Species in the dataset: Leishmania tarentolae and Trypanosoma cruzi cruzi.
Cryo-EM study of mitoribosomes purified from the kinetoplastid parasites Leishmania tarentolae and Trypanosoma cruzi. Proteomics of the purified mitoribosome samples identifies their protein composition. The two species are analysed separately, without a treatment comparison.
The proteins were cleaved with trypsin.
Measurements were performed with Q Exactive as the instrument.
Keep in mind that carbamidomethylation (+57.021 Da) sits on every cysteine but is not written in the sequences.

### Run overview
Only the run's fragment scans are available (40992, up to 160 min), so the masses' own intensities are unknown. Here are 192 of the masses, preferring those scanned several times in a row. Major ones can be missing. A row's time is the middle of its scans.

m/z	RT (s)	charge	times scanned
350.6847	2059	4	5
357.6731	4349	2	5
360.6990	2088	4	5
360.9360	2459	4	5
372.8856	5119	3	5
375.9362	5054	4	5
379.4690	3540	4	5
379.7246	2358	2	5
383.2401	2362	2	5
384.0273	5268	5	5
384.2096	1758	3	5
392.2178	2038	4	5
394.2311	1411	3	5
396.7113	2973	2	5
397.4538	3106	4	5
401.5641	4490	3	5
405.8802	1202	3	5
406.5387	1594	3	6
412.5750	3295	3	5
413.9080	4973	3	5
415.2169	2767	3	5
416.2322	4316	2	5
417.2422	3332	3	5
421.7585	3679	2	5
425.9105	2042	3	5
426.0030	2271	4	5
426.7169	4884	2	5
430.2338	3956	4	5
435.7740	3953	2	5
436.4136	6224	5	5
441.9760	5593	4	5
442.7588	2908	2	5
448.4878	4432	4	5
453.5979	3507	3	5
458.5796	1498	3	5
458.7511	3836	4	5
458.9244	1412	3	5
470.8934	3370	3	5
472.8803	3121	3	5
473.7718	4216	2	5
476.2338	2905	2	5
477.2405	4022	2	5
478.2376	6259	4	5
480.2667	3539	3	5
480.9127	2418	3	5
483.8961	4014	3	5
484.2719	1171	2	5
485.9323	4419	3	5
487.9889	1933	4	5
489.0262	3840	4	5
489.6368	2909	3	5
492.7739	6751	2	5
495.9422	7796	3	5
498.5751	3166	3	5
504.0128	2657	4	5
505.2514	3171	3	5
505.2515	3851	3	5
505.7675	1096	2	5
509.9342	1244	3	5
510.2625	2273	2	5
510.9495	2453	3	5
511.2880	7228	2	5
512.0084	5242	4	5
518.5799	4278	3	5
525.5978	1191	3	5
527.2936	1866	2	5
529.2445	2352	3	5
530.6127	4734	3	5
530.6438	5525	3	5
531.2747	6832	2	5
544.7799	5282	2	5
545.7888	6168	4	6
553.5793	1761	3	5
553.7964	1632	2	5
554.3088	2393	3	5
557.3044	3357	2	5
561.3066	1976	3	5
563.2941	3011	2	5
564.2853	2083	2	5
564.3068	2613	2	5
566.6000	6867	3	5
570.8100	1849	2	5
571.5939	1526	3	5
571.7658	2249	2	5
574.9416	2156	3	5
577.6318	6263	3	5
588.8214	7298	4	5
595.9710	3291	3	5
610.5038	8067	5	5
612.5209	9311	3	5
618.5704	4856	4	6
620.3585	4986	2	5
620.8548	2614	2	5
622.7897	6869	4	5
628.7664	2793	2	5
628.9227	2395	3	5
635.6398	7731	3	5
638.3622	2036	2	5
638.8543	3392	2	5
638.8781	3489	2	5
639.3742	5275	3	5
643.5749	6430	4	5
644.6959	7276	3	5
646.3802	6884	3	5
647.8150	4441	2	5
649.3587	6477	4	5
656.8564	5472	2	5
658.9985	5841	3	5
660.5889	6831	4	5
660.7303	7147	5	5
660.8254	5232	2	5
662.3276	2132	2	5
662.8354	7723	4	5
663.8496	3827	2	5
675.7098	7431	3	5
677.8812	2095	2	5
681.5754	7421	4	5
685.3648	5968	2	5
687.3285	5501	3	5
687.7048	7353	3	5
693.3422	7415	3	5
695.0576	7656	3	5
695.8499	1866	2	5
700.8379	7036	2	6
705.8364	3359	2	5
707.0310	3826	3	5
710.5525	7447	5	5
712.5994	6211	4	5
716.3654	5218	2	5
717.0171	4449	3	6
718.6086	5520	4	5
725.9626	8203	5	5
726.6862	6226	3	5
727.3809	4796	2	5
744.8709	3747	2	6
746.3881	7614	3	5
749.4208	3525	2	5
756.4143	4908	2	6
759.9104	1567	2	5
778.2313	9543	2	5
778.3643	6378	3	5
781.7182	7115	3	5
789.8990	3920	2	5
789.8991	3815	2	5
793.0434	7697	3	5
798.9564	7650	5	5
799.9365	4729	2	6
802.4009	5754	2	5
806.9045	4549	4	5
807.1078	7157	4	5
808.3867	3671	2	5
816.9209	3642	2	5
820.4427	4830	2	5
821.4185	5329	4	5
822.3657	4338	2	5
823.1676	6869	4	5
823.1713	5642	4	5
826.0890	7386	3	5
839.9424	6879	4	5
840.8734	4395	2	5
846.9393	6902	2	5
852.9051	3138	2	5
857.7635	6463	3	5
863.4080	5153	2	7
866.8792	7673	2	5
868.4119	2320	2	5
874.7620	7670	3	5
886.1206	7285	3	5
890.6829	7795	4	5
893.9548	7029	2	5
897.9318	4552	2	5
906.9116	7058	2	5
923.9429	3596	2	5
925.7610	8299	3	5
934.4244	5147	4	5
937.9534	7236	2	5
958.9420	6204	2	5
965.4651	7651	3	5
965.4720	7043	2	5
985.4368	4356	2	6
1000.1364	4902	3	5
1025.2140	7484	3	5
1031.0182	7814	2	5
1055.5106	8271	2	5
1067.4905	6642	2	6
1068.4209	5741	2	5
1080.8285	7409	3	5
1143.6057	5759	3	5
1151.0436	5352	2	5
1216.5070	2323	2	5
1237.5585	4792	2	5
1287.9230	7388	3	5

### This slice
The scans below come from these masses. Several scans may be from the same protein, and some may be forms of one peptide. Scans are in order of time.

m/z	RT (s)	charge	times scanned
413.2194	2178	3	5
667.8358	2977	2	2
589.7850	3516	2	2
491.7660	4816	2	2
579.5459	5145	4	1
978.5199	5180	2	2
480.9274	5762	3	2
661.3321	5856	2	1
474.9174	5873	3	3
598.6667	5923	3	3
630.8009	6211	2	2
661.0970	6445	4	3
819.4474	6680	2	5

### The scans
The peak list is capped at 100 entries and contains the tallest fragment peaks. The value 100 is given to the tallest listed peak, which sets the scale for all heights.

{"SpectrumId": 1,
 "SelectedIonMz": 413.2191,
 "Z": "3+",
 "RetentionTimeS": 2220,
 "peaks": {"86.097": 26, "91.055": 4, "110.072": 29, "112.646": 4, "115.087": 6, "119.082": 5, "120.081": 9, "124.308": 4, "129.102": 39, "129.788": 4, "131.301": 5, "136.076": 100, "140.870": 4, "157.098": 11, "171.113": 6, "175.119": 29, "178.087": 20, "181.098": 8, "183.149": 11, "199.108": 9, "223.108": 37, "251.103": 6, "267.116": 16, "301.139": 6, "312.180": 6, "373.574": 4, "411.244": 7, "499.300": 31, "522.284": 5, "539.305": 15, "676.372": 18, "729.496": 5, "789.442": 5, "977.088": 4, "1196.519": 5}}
Annotation: 175.119 (y1), 312.180 (y2), 411.244 (y3), 539.305 (y4), 676.372 (y5), 789.442 (y6), 251.103 (b2), 522.284 (y4-NH3), 223.108 (a2), 171.113 (internal PT-CO), 181.098 (internal PT-H2O), 199.108 (internal PT), 86.097 (imm L/I), 110.072 (imm H), 136.076 (imm Y)
Possible sequences:
1. YSPTIHQVHR: high
Protein: Uncharacterized protein (LtaPh_3026500, A0A640KMQ3)

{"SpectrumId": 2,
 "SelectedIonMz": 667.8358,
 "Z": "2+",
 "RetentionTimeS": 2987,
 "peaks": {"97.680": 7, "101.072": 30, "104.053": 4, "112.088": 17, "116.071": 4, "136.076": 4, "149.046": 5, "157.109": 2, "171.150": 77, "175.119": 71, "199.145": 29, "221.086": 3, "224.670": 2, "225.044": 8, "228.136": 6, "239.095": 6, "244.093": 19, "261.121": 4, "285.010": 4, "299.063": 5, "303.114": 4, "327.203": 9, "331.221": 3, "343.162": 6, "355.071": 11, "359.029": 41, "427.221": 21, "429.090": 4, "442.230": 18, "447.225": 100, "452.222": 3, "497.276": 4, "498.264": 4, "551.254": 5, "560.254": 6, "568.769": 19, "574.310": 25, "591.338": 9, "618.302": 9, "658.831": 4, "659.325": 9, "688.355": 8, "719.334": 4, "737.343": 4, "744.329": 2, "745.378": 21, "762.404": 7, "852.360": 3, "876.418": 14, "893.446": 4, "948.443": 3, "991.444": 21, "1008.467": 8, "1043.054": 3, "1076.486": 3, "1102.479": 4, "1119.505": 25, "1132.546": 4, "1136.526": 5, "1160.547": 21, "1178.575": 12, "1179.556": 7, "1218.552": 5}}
Annotation: 175.119 (y1), 331.221 (y2), 591.338 (y4), 762.404 (y6), 893.446 (y7), 447.225 (y7^2), 1008.467 (y8), 1136.526 (y9), 568.769 (y9^2), 618.302 (y10^2), 199.145 (b2), 327.203 (b3), 442.230 (b4), 744.329 (b7), 1160.547 (b10), 157.109 (y1-H2O), 574.310 (y4-NH3), 688.355 (y5-NH3), 745.378 (y6-NH3), 876.418 (y7-NH3), 991.444 (y8-NH3), 1119.505 (y9-NH3), 560.254 (y9-NH3^2), 171.150 (a2), 658.831 (parent-H2O^2), 659.325 (parent-NH3^2), 228.136 (internal VQ), 244.093 (internal QD), 303.114 (internal MGN), 343.162 (internal VQD), 101.072 (imm Q), 104.053 (imm M), 112.088 (imm R-NH3), 136.076 (imm Y)
Possible sequences:
1. VVQDMGNPYRR: high
Protein: Uncharacterized protein (LtaPh_3026500, A0A640KMQ3)

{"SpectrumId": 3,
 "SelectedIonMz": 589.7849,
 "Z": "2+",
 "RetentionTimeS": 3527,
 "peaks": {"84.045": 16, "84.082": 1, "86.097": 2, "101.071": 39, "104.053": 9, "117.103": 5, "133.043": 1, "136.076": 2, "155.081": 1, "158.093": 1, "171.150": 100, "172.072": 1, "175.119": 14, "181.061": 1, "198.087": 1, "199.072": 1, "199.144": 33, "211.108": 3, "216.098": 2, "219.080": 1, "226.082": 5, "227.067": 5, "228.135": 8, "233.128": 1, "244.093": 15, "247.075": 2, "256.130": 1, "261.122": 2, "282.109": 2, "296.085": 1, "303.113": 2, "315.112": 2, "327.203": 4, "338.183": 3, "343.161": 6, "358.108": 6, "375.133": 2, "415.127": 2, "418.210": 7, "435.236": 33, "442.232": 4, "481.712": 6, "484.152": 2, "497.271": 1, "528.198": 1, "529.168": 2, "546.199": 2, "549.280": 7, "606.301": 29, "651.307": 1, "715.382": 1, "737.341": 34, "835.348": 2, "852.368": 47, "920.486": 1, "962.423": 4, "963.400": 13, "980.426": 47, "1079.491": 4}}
Against scan 2, this peptide measures about 156.10 Da lighter. The peaks in common include that scan's b2, b3, b4 and y1. Shifted by that mass: scan 2's y4 to 435.236 (y3 here), y6 to 606.301 (y5 here), y7 to 737.341 (y6 here), y8 to 852.368 (y7 here), y9 to 980.426 (y8 here).
Annotation: 175.119 (y1), 338.183 (y2), 435.236 (y3), 549.280 (y4), 606.301 (y5), 737.341 (y6), 852.368 (y7), 980.426 (y8), 1079.491 (y9), 199.144 (b2), 327.203 (b3), 442.232 (b4), 158.093 (y1-NH3), 418.210 (y3-NH3), 835.348 (y7-NH3), 962.423 (y8-H2O), 963.400 (y8-NH3), 481.712 (y8-H2O^2), 171.150 (a2), 172.072 (internal GN), 216.098 (internal QD-CO), 219.080 (internal DM-CO), 228.135 (internal VQ), 233.128 (internal PY-CO), 244.093 (internal QD), 247.075 (internal DM), 261.122 (internal PY), 303.113 (internal MGN), 343.161 (internal VQD), 375.133 (internal QDM), 84.045 (imm Q-NH3), 101.071 (imm Q), 104.053 (imm M), 136.076 (imm Y)
Possible sequences:
1. VVQDMGNPYR: high
Protein: Uncharacterized protein (LtaPh_3026500, A0A640KMQ3)

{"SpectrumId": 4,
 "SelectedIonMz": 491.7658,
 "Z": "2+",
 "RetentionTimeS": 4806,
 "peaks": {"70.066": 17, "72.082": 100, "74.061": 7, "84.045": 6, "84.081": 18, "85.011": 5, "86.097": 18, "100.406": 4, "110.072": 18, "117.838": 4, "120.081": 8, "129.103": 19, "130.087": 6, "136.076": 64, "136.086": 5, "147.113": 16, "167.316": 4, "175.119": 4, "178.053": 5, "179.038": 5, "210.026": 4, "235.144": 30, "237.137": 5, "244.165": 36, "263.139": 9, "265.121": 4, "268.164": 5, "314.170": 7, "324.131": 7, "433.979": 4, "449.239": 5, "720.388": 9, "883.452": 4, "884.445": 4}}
Annotation: 147.113 (y1), 244.165 (y2), 720.388 (y6), 883.452 (y7), 263.139 (b2), 129.103 (y1-H2O), 130.087 (y1-NH3), 235.144 (a2), 314.170 (internal ELA), 70.066 (imm P), 72.082 (imm V), 84.045 (imm E-H2O), 84.081 (imm K-NH3), 86.097 (imm L/I), 136.076 (imm Y)
Possible sequences:
1. VYELAYPK: fairly high
Protein: Uncharacterized protein (LtaPh_3026500, A0A640KMQ3)

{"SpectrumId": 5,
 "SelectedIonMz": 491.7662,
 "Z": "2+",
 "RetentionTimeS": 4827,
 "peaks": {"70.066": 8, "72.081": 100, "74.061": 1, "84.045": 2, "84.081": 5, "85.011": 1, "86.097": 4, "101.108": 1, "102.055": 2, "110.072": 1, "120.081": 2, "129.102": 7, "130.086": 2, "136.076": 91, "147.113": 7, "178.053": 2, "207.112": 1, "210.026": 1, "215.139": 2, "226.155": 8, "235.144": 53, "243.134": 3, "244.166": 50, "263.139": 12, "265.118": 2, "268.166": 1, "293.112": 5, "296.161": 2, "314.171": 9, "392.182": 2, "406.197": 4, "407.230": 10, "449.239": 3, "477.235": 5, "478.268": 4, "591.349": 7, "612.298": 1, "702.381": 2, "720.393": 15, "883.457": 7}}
The same precursor as scan 4 and at about the same time. Recurring here: that scan's b2, y1, y2, y6 and y7.
Annotation: 147.113 (y1), 244.166 (y2), 407.230 (y3), 478.268 (y4), 591.349 (y5), 720.393 (y6), 883.457 (y7), 263.139 (b2), 392.182 (b3), 129.102 (y1-H2O), 130.086 (y1-NH3), 226.155 (y2-H2O), 702.381 (y6-H2O), 235.144 (a2), 215.139 (internal EL-CO), 243.134 (internal EL), 265.118 (internal YE-CO), 293.112 (internal YE), 296.161 (internal ELA-H2O), 314.171 (internal ELA), 406.197 (internal YEL), 477.235 (internal YELA), 70.066 (imm P), 72.081 (imm V), 84.045 (imm E-H2O), 84.081 (imm K-NH3), 86.097 (imm L/I), 101.108 (imm K), 102.055 (imm E), 136.076 (imm Y)
Possible sequences:
1. VYELAYPK: high
Protein: Uncharacterized protein (LtaPh_3026500, A0A640KMQ3)

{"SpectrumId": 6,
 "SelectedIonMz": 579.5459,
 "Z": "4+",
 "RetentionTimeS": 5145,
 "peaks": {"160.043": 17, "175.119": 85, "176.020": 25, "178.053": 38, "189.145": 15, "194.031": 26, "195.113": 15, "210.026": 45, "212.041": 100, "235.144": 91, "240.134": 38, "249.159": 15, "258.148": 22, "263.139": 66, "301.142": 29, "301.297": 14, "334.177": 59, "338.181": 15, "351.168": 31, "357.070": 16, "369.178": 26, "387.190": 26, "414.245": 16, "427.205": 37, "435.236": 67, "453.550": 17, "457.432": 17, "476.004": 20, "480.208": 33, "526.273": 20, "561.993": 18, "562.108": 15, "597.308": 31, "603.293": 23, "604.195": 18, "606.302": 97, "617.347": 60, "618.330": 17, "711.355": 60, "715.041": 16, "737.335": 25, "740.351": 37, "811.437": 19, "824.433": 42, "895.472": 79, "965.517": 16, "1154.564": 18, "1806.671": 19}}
Against scan 3, this peptide measures about 1136.60 Da heavier. The peaks in common include scan 3's y1, y2, y3, y5 and y6.
Annotation: 175.119 (y1), 338.181 (y2), 435.236 (y3), 606.302 (y5), 737.335 (y6), 369.178 (y6^2), 258.148 (b2), 387.190 (b3), 711.355 (b6), 240.134 (b2-H2O)
Possible sequences:
1. EKEVQPGVNRVVQDMGNPYR: fairly high
Protein: Uncharacterized protein (LtaPh_3026500, A0A640KMQ3)

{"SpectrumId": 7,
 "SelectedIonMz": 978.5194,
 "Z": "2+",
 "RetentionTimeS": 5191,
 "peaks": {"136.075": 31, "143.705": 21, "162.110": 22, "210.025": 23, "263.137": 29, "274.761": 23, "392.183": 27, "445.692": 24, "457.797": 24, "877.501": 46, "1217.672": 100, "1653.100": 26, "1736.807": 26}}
Relative to scan 5, the neutral mass is about 973.51 Da heavier. Recurring here: scan 5's b2 and b3. Moved by the same mass: that scan's y2 to 1217.672 (y11 here).
Annotation: 877.501 (y8), 1217.672 (y11), 263.137 (b2), 392.183 (b3), 136.075 (imm Y)
Possible sequences:
1. VYELAYPKDHPQVAGIR: fairly high
Protein: Uncharacterized protein (LtaPh_3026500, A0A640KMQ3)

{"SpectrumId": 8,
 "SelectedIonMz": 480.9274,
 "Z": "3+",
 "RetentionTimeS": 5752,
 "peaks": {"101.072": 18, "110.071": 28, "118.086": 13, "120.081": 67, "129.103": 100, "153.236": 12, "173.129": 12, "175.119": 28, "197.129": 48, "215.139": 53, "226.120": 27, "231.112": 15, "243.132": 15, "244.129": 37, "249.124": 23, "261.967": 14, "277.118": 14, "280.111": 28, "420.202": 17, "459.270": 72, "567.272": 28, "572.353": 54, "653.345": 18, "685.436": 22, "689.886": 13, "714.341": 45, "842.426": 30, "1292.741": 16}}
Annotation: 175.119 (y1), 420.202 (y3), 567.272 (y4), 714.341 (y5), 842.426 (y6), 243.132 (b2), 215.139 (a2), 120.081 (imm F)
Possible sequences:
1. ELIDKKFFNMR: high
Protein: Uncharacterized protein (LtaPh_3026500, A0A640KMQ3)

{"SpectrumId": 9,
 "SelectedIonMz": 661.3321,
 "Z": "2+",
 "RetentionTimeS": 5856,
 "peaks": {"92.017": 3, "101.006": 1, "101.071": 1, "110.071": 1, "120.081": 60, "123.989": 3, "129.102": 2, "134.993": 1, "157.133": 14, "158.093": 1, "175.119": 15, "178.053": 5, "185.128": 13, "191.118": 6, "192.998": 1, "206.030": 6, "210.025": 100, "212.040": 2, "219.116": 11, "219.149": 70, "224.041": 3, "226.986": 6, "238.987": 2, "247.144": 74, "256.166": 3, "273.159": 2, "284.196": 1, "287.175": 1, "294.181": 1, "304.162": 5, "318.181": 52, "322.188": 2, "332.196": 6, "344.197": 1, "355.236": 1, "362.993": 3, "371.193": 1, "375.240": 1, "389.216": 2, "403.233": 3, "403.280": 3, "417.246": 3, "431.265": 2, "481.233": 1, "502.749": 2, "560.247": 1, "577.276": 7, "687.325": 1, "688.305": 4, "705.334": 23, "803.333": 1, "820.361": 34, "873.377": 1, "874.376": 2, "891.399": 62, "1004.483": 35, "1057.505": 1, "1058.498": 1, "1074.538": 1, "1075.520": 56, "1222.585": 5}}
Annotation: 175.119 (y1), 304.162 (y2), 417.246 (y3), 577.276 (y4), 705.334 (y5), 820.361 (y6), 891.399 (y7), 1004.483 (y8), 502.749 (y8^2), 1075.520 (y9), 1222.585 (y10), 247.144 (b2), 318.181 (b3), 431.265 (b4), 158.093 (y1-NH3), 560.247 (y4-NH3), 687.325 (y5-H2O), 688.305 (y5-NH3), 803.333 (y6-NH3), 874.376 (y7-NH3), 1057.505 (y9-H2O), 1058.498 (y9-NH3), 219.149 (a2), 157.133 (internal AL-CO), 185.128 (internal AL), 256.166 (internal ALA), 332.196 (internal FAL), 371.193 (internal ALAD), 403.233 (internal FALA), 101.071 (imm Q), 120.081 (imm F)
Possible sequences:
1. VFALADQCLER: high
Protein: Uncharacterized protein (LtaPh_3026500, A0A640KMQ3)

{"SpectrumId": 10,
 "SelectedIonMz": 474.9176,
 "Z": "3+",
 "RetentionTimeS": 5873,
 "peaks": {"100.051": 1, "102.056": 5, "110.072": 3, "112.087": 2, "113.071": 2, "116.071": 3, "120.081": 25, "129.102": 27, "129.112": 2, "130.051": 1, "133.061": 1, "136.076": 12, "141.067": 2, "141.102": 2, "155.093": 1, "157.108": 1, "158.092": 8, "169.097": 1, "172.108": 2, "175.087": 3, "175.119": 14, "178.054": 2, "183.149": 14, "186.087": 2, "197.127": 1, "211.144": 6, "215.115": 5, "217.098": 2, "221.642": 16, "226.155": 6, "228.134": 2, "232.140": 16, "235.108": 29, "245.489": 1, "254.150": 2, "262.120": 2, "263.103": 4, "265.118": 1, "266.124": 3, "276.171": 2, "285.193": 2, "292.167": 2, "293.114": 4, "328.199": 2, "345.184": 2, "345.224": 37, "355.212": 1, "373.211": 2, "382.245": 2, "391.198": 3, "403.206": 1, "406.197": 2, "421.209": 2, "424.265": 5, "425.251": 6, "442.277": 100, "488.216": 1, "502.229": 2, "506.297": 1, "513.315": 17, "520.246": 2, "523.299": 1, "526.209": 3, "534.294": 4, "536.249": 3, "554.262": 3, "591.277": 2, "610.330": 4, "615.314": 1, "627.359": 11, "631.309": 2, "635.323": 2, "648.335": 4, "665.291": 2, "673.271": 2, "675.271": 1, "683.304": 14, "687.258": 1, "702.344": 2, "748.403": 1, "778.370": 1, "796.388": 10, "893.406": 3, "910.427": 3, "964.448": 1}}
Annotation: 175.119 (y1), 232.140 (y2), 345.224 (y3), 442.277 (y4), 221.642 (y4^2), 513.315 (y5), 627.359 (y6), 263.103 (b2), 391.198 (b3), 554.262 (b4), 683.304 (b5), 796.388 (b6), 910.427 (b7), 157.108 (y1-H2O), 158.092 (y1-NH3), 215.115 (y2-NH3), 328.199 (y3-NH3), 424.265 (y4-H2O), 425.251 (y4-NH3), 610.330 (y6-NH3), 536.249 (b4-H2O), 665.291 (b5-H2O), 893.406 (b7-NH3), 964.448 (b8-NH3), 235.108 (a2), 141.102 (internal AP-CO), 169.097 (internal AP), 183.149 (internal PI-CO), 186.087 (internal NA), 211.144 (internal PI), 228.134 (internal LN), 265.118 (internal YE-CO), 276.171 (internal FK), 292.167 (internal KY), 293.114 (internal YE), 406.197 (internal YEL), 421.209 (internal KYE), 534.294 (internal KYEL), 102.056 (imm E), 112.087 (imm R-NH3), 120.081 (imm F), 129.112 (imm R), 136.076 (imm Y)
Possible sequences:
1. DFKYELNAPIGR: high
Protein: Uncharacterized protein (LtaPh_3026500, A0A640KMQ3)

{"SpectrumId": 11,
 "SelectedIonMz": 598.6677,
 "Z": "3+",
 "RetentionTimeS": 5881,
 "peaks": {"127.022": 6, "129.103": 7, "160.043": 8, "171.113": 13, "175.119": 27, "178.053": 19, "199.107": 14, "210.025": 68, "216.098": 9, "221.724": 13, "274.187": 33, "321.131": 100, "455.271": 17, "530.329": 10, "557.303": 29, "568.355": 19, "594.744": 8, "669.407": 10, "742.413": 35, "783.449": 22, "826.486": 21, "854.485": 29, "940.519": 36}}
Annotation: 175.119 (y1), 530.329 (y4), 742.413 (y6), 940.519 (y8), 455.271 (b4), 568.355 (b5), 669.407 (b6), 783.449 (b7), 854.485 (b8), 826.486 (a8)
Possible sequences:
1. RAQVLTNAPTPDELLR: high
Protein: Uncharacterized protein (LtaPh_3026500, A0A640KMQ3)

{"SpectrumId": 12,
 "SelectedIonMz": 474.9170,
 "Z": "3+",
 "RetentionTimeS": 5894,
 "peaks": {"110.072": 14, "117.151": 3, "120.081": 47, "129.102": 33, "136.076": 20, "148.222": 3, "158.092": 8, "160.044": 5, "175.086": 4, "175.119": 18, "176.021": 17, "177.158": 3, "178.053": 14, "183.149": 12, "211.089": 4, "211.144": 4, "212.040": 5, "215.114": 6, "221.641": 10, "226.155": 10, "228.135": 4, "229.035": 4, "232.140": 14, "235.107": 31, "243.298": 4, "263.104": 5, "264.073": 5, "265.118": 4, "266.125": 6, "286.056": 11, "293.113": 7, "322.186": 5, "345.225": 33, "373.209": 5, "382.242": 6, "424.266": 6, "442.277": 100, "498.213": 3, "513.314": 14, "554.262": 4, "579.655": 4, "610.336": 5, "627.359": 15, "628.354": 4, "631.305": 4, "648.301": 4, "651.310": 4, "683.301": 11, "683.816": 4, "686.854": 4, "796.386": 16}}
Same precursor as scan 10 and at about the same time. The peaks in common include scan 10's b6, y1, y2, y3, y4, y4^2, y5 and y6.
Annotation: 175.119 (y1), 232.140 (y2), 345.225 (y3), 442.277 (y4), 221.641 (y4^2), 513.314 (y5), 627.359 (y6), 263.104 (b2), 554.262 (b4), 683.301 (b5), 796.386 (b6), 158.092 (y1-NH3), 215.114 (y2-NH3), 424.266 (y4-H2O), 610.336 (y6-NH3), 235.107 (a2), 183.149 (internal PI-CO), 211.144 (internal PI), 228.135 (internal LN), 265.118 (internal YE-CO), 293.113 (internal YE), 120.081 (imm F), 136.076 (imm Y)
Possible sequences:
1. DFKYELNAPIGR: high
Protein: Uncharacterized protein (LtaPh_3026500, A0A640KMQ3)

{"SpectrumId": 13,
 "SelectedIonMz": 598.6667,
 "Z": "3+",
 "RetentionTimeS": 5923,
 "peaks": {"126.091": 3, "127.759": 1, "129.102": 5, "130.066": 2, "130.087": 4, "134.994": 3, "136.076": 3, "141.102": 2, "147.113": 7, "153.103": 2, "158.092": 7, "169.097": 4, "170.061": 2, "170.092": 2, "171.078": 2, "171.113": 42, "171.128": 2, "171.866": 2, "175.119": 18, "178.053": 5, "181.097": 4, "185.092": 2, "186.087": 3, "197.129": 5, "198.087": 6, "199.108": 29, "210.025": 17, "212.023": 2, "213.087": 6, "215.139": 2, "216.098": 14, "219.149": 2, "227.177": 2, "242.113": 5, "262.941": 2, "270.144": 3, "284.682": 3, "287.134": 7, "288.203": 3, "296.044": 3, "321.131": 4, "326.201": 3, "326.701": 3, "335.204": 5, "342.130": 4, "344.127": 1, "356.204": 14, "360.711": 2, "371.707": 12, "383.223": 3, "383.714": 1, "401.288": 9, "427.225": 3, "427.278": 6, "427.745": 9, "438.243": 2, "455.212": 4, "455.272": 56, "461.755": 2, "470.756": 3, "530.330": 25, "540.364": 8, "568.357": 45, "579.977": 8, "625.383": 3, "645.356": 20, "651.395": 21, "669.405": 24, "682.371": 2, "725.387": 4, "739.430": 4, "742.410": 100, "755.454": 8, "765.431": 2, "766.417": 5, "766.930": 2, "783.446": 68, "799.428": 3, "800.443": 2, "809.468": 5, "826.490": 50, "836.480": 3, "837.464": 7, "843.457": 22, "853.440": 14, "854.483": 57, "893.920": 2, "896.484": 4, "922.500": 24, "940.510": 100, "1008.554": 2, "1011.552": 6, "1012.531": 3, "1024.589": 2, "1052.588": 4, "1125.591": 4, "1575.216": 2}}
The same precursor as scan 11. The peaks in common include scan 11's b5, b6, b7, b8, y1, y4, y6 and y8.
Annotation: 175.119 (y1), 288.203 (y2), 401.288 (y3), 530.330 (y4), 645.356 (y5), 742.410 (y6), 371.707 (y6^2), 843.457 (y7), 940.510 (y8), 470.756 (y8^2), 1011.552 (y9), 1125.591 (y10), 356.204 (b3), 455.272 (b4), 568.357 (b5), 284.682 (b5^2), 669.405 (b6), 335.204 (b6^2), 783.446 (b7), 854.483 (b8), 427.745 (b8^2), 1052.588 (b10), 158.092 (y1-NH3), 725.387 (y6-NH3), 922.500 (y8-H2O), 461.755 (y8-H2O^2), 170.092 (b3-NH3^2), 438.243 (b4-NH3), 651.395 (b6-H2O), 326.201 (b6-H2O^2), 765.431 (b7-H2O), 766.417 (b7-NH3), 383.223 (b7-H2O^2), 383.714 (b7-NH3^2), 836.480 (b8-H2O), 837.464 (b8-NH3), 427.278 (a4), 540.364 (a5), 755.454 (a7), 826.490 (a8), 1024.589 (a10), 141.102 (internal AP-CO), 169.097 (internal AP), 171.113 (internal PT-CO), 181.097 (internal PT-H2O), 185.092 (internal PD-CO), 186.087 (internal NA), 197.129 (internal LT-H2O), 198.087 (internal TN-H2O), 199.108 (internal PT), 213.087 (internal PD), 215.139 (internal LT), 216.098 (internal TN), 227.177 (internal LL), 270.144 (internal APT), 287.134 (internal TNA), 342.130 (internal PDE), 455.212 (internal PDEL)
Possible sequences:
1. RAQVLTNAPTPDELLR: high
Protein: Uncharacterized protein (LtaPh_3026500, A0A640KMQ3)

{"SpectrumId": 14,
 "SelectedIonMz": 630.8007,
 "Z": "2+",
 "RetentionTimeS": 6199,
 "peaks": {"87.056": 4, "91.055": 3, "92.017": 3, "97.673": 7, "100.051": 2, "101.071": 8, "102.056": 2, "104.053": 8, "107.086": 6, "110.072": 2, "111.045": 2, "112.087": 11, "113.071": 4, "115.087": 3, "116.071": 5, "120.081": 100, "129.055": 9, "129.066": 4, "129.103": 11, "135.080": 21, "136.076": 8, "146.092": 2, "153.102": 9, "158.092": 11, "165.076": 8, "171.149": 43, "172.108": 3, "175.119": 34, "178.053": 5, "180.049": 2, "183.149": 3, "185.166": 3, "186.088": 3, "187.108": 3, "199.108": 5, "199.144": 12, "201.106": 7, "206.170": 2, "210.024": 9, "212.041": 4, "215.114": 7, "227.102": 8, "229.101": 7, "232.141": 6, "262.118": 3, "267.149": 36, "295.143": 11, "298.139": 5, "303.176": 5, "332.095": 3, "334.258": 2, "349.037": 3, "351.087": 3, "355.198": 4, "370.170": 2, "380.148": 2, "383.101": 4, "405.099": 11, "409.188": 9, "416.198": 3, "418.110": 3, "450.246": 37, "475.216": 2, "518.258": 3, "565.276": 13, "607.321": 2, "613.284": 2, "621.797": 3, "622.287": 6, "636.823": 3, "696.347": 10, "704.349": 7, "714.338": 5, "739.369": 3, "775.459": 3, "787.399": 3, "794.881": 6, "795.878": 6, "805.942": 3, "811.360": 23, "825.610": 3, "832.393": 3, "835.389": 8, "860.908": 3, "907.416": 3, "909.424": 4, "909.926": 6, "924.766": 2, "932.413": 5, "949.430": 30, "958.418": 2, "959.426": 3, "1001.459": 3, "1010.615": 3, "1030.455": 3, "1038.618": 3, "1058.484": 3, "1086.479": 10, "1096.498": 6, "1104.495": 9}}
Annotation: 175.119 (y1), 232.141 (y2), 303.176 (y3), 450.246 (y4), 565.276 (y5), 295.143 (b2), 409.188 (b3), 811.360 (b6), 958.418 (b7), 1086.479 (b9), 158.092 (y1-NH3), 215.114 (y2-NH3), 704.349 (y6-NH3), 835.389 (y7-NH3), 949.430 (y8-NH3), 475.216 (y8-NH3^2), 1096.498 (y9-NH3), 267.149 (a2), 1058.484 (a9), 621.797 (parent-H2O^2), 622.287 (parent-NH3^2), 101.071 (internal AG-CO), 129.066 (internal AG), 262.118 (internal FN), 87.056 (imm N), 104.053 (imm M), 112.087 (imm R-NH3), 120.081 (imm F)
Possible sequences:
1. FFNMRDFAGR: high
Protein: Uncharacterized protein (LtaPh_3026500, A0A640KMQ3)

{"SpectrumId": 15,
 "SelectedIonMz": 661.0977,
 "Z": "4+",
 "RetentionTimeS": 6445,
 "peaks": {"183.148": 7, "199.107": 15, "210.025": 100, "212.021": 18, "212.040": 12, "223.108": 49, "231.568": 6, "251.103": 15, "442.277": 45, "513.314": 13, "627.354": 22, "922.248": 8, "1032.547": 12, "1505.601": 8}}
Against scan 10, the neutral mass is about 1218.63 Da heavier. Recurring here: scan 10's y4, y5 and y6.
Annotation: 442.277 (y4), 513.314 (y5), 627.354 (y6), 1032.547 (y9), 251.103 (b2), 223.108 (a2), 199.107 (internal PT)
Possible sequences:
1. YSPTIHQVHRDFKYELNAPIGR: low
Protein: Uncharacterized protein (LtaPh_3026500, A0A640KMQ3), if the peptide is right

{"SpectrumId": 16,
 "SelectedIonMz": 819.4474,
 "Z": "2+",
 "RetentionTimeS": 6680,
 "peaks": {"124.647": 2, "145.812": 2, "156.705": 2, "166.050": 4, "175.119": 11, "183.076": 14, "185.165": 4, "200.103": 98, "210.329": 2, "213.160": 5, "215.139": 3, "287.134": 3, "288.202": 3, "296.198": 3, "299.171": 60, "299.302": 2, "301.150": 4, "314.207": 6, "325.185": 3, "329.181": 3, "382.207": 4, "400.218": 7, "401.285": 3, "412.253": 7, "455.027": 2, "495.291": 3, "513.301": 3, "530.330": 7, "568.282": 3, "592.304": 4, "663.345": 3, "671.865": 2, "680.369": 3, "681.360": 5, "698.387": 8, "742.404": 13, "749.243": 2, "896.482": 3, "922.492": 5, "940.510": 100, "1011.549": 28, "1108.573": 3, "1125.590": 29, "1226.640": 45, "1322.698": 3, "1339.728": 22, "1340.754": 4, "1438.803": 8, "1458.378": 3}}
Against scan 13, this peptide measures about 156.10 Da lighter. Shared peaks include scan 13's y1, y2, y3, y4, y6, y8, y9 and y10. Shifted by that mass: scan 13's b3 to 200.103 (b2 here), b4 to 299.171 (b3 here), b5 to 412.253 (b4 here), b6 to 513.301 (b5 here), b8 to 698.387 (b7 here).
Annotation: 175.119 (y1), 288.202 (y2), 401.285 (y3), 530.330 (y4), 742.404 (y6), 940.510 (y8), 1011.549 (y9), 1125.590 (y10), 1226.640 (y11), 1339.728 (y12), 1438.803 (y13), 200.103 (b2), 299.171 (b3), 412.253 (b4), 513.301 (b5), 698.387 (b7), 896.482 (b9), 1108.573 (b11), 922.492 (y8-H2O), 1322.698 (y12-NH3), 183.076 (b2-NH3), 495.291 (b5-H2O), 680.369 (b7-H2O), 681.360 (b7-NH3), 185.165 (internal VL-CO), 213.160 (internal VL), 215.139 (internal LT), 287.134 (internal TNA), 296.198 (internal VLT-H2O), 314.207 (internal VLT), 329.181 (internal LTN), 400.218 (internal LTNA)
Possible sequences:
1. AQVLTNAPTPDELLR: high
Protein: Uncharacterized protein (LtaPh_3026500, A0A640KMQ3)

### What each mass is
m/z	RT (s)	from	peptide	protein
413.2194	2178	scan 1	YSPTIHQVHR	Uncharacterized protein (A0A640KMQ3)
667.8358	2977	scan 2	VVQDMGNPYRR	Uncharacterized protein (A0A640KMQ3)
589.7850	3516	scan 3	VVQDMGNPYR	Uncharacterized protein (A0A640KMQ3)
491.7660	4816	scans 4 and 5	VYELAYPK	Uncharacterized protein (A0A640KMQ3)
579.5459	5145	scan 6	EKEVQPGVNRVVQDMGNPYR	Uncharacterized protein (A0A640KMQ3)
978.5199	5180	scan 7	VYELAYPKDHPQVAGIR	Uncharacterized protein (A0A640KMQ3)
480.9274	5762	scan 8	ELIDKKFFNMR	Uncharacterized protein (A0A640KMQ3)
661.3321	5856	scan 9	VFALADQCLER	Uncharacterized protein (A0A640KMQ3)
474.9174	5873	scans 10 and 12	DFKYELNAPIGR	Uncharacterized protein (A0A640KMQ3)
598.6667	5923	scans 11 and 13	RAQVLTNAPTPDELLR	Uncharacterized protein (A0A640KMQ3)
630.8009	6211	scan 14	FFNMRDFAGR	Uncharacterized protein (A0A640KMQ3)
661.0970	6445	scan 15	YSPTIHQVHRDFKYELNAPIGR (uncertain)	Uncharacterized protein (A0A640KMQ3), if the peptide is right
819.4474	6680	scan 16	AQVLTNAPTPDELLR	Uncharacterized protein (A0A640KMQ3)

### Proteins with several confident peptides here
- Scans 1, 2, 3, 4, 5, 6, 7, 8, 9, 10, 11, 12, 13, 14 and 16: 12 peptides of Uncharacterized protein (LtaPh_3026500, A0A640KMQ3). These scans cover residues 245-261, 371-381, 404-419 and 430-488 of its 515 residues. Scan 15 may belong here too.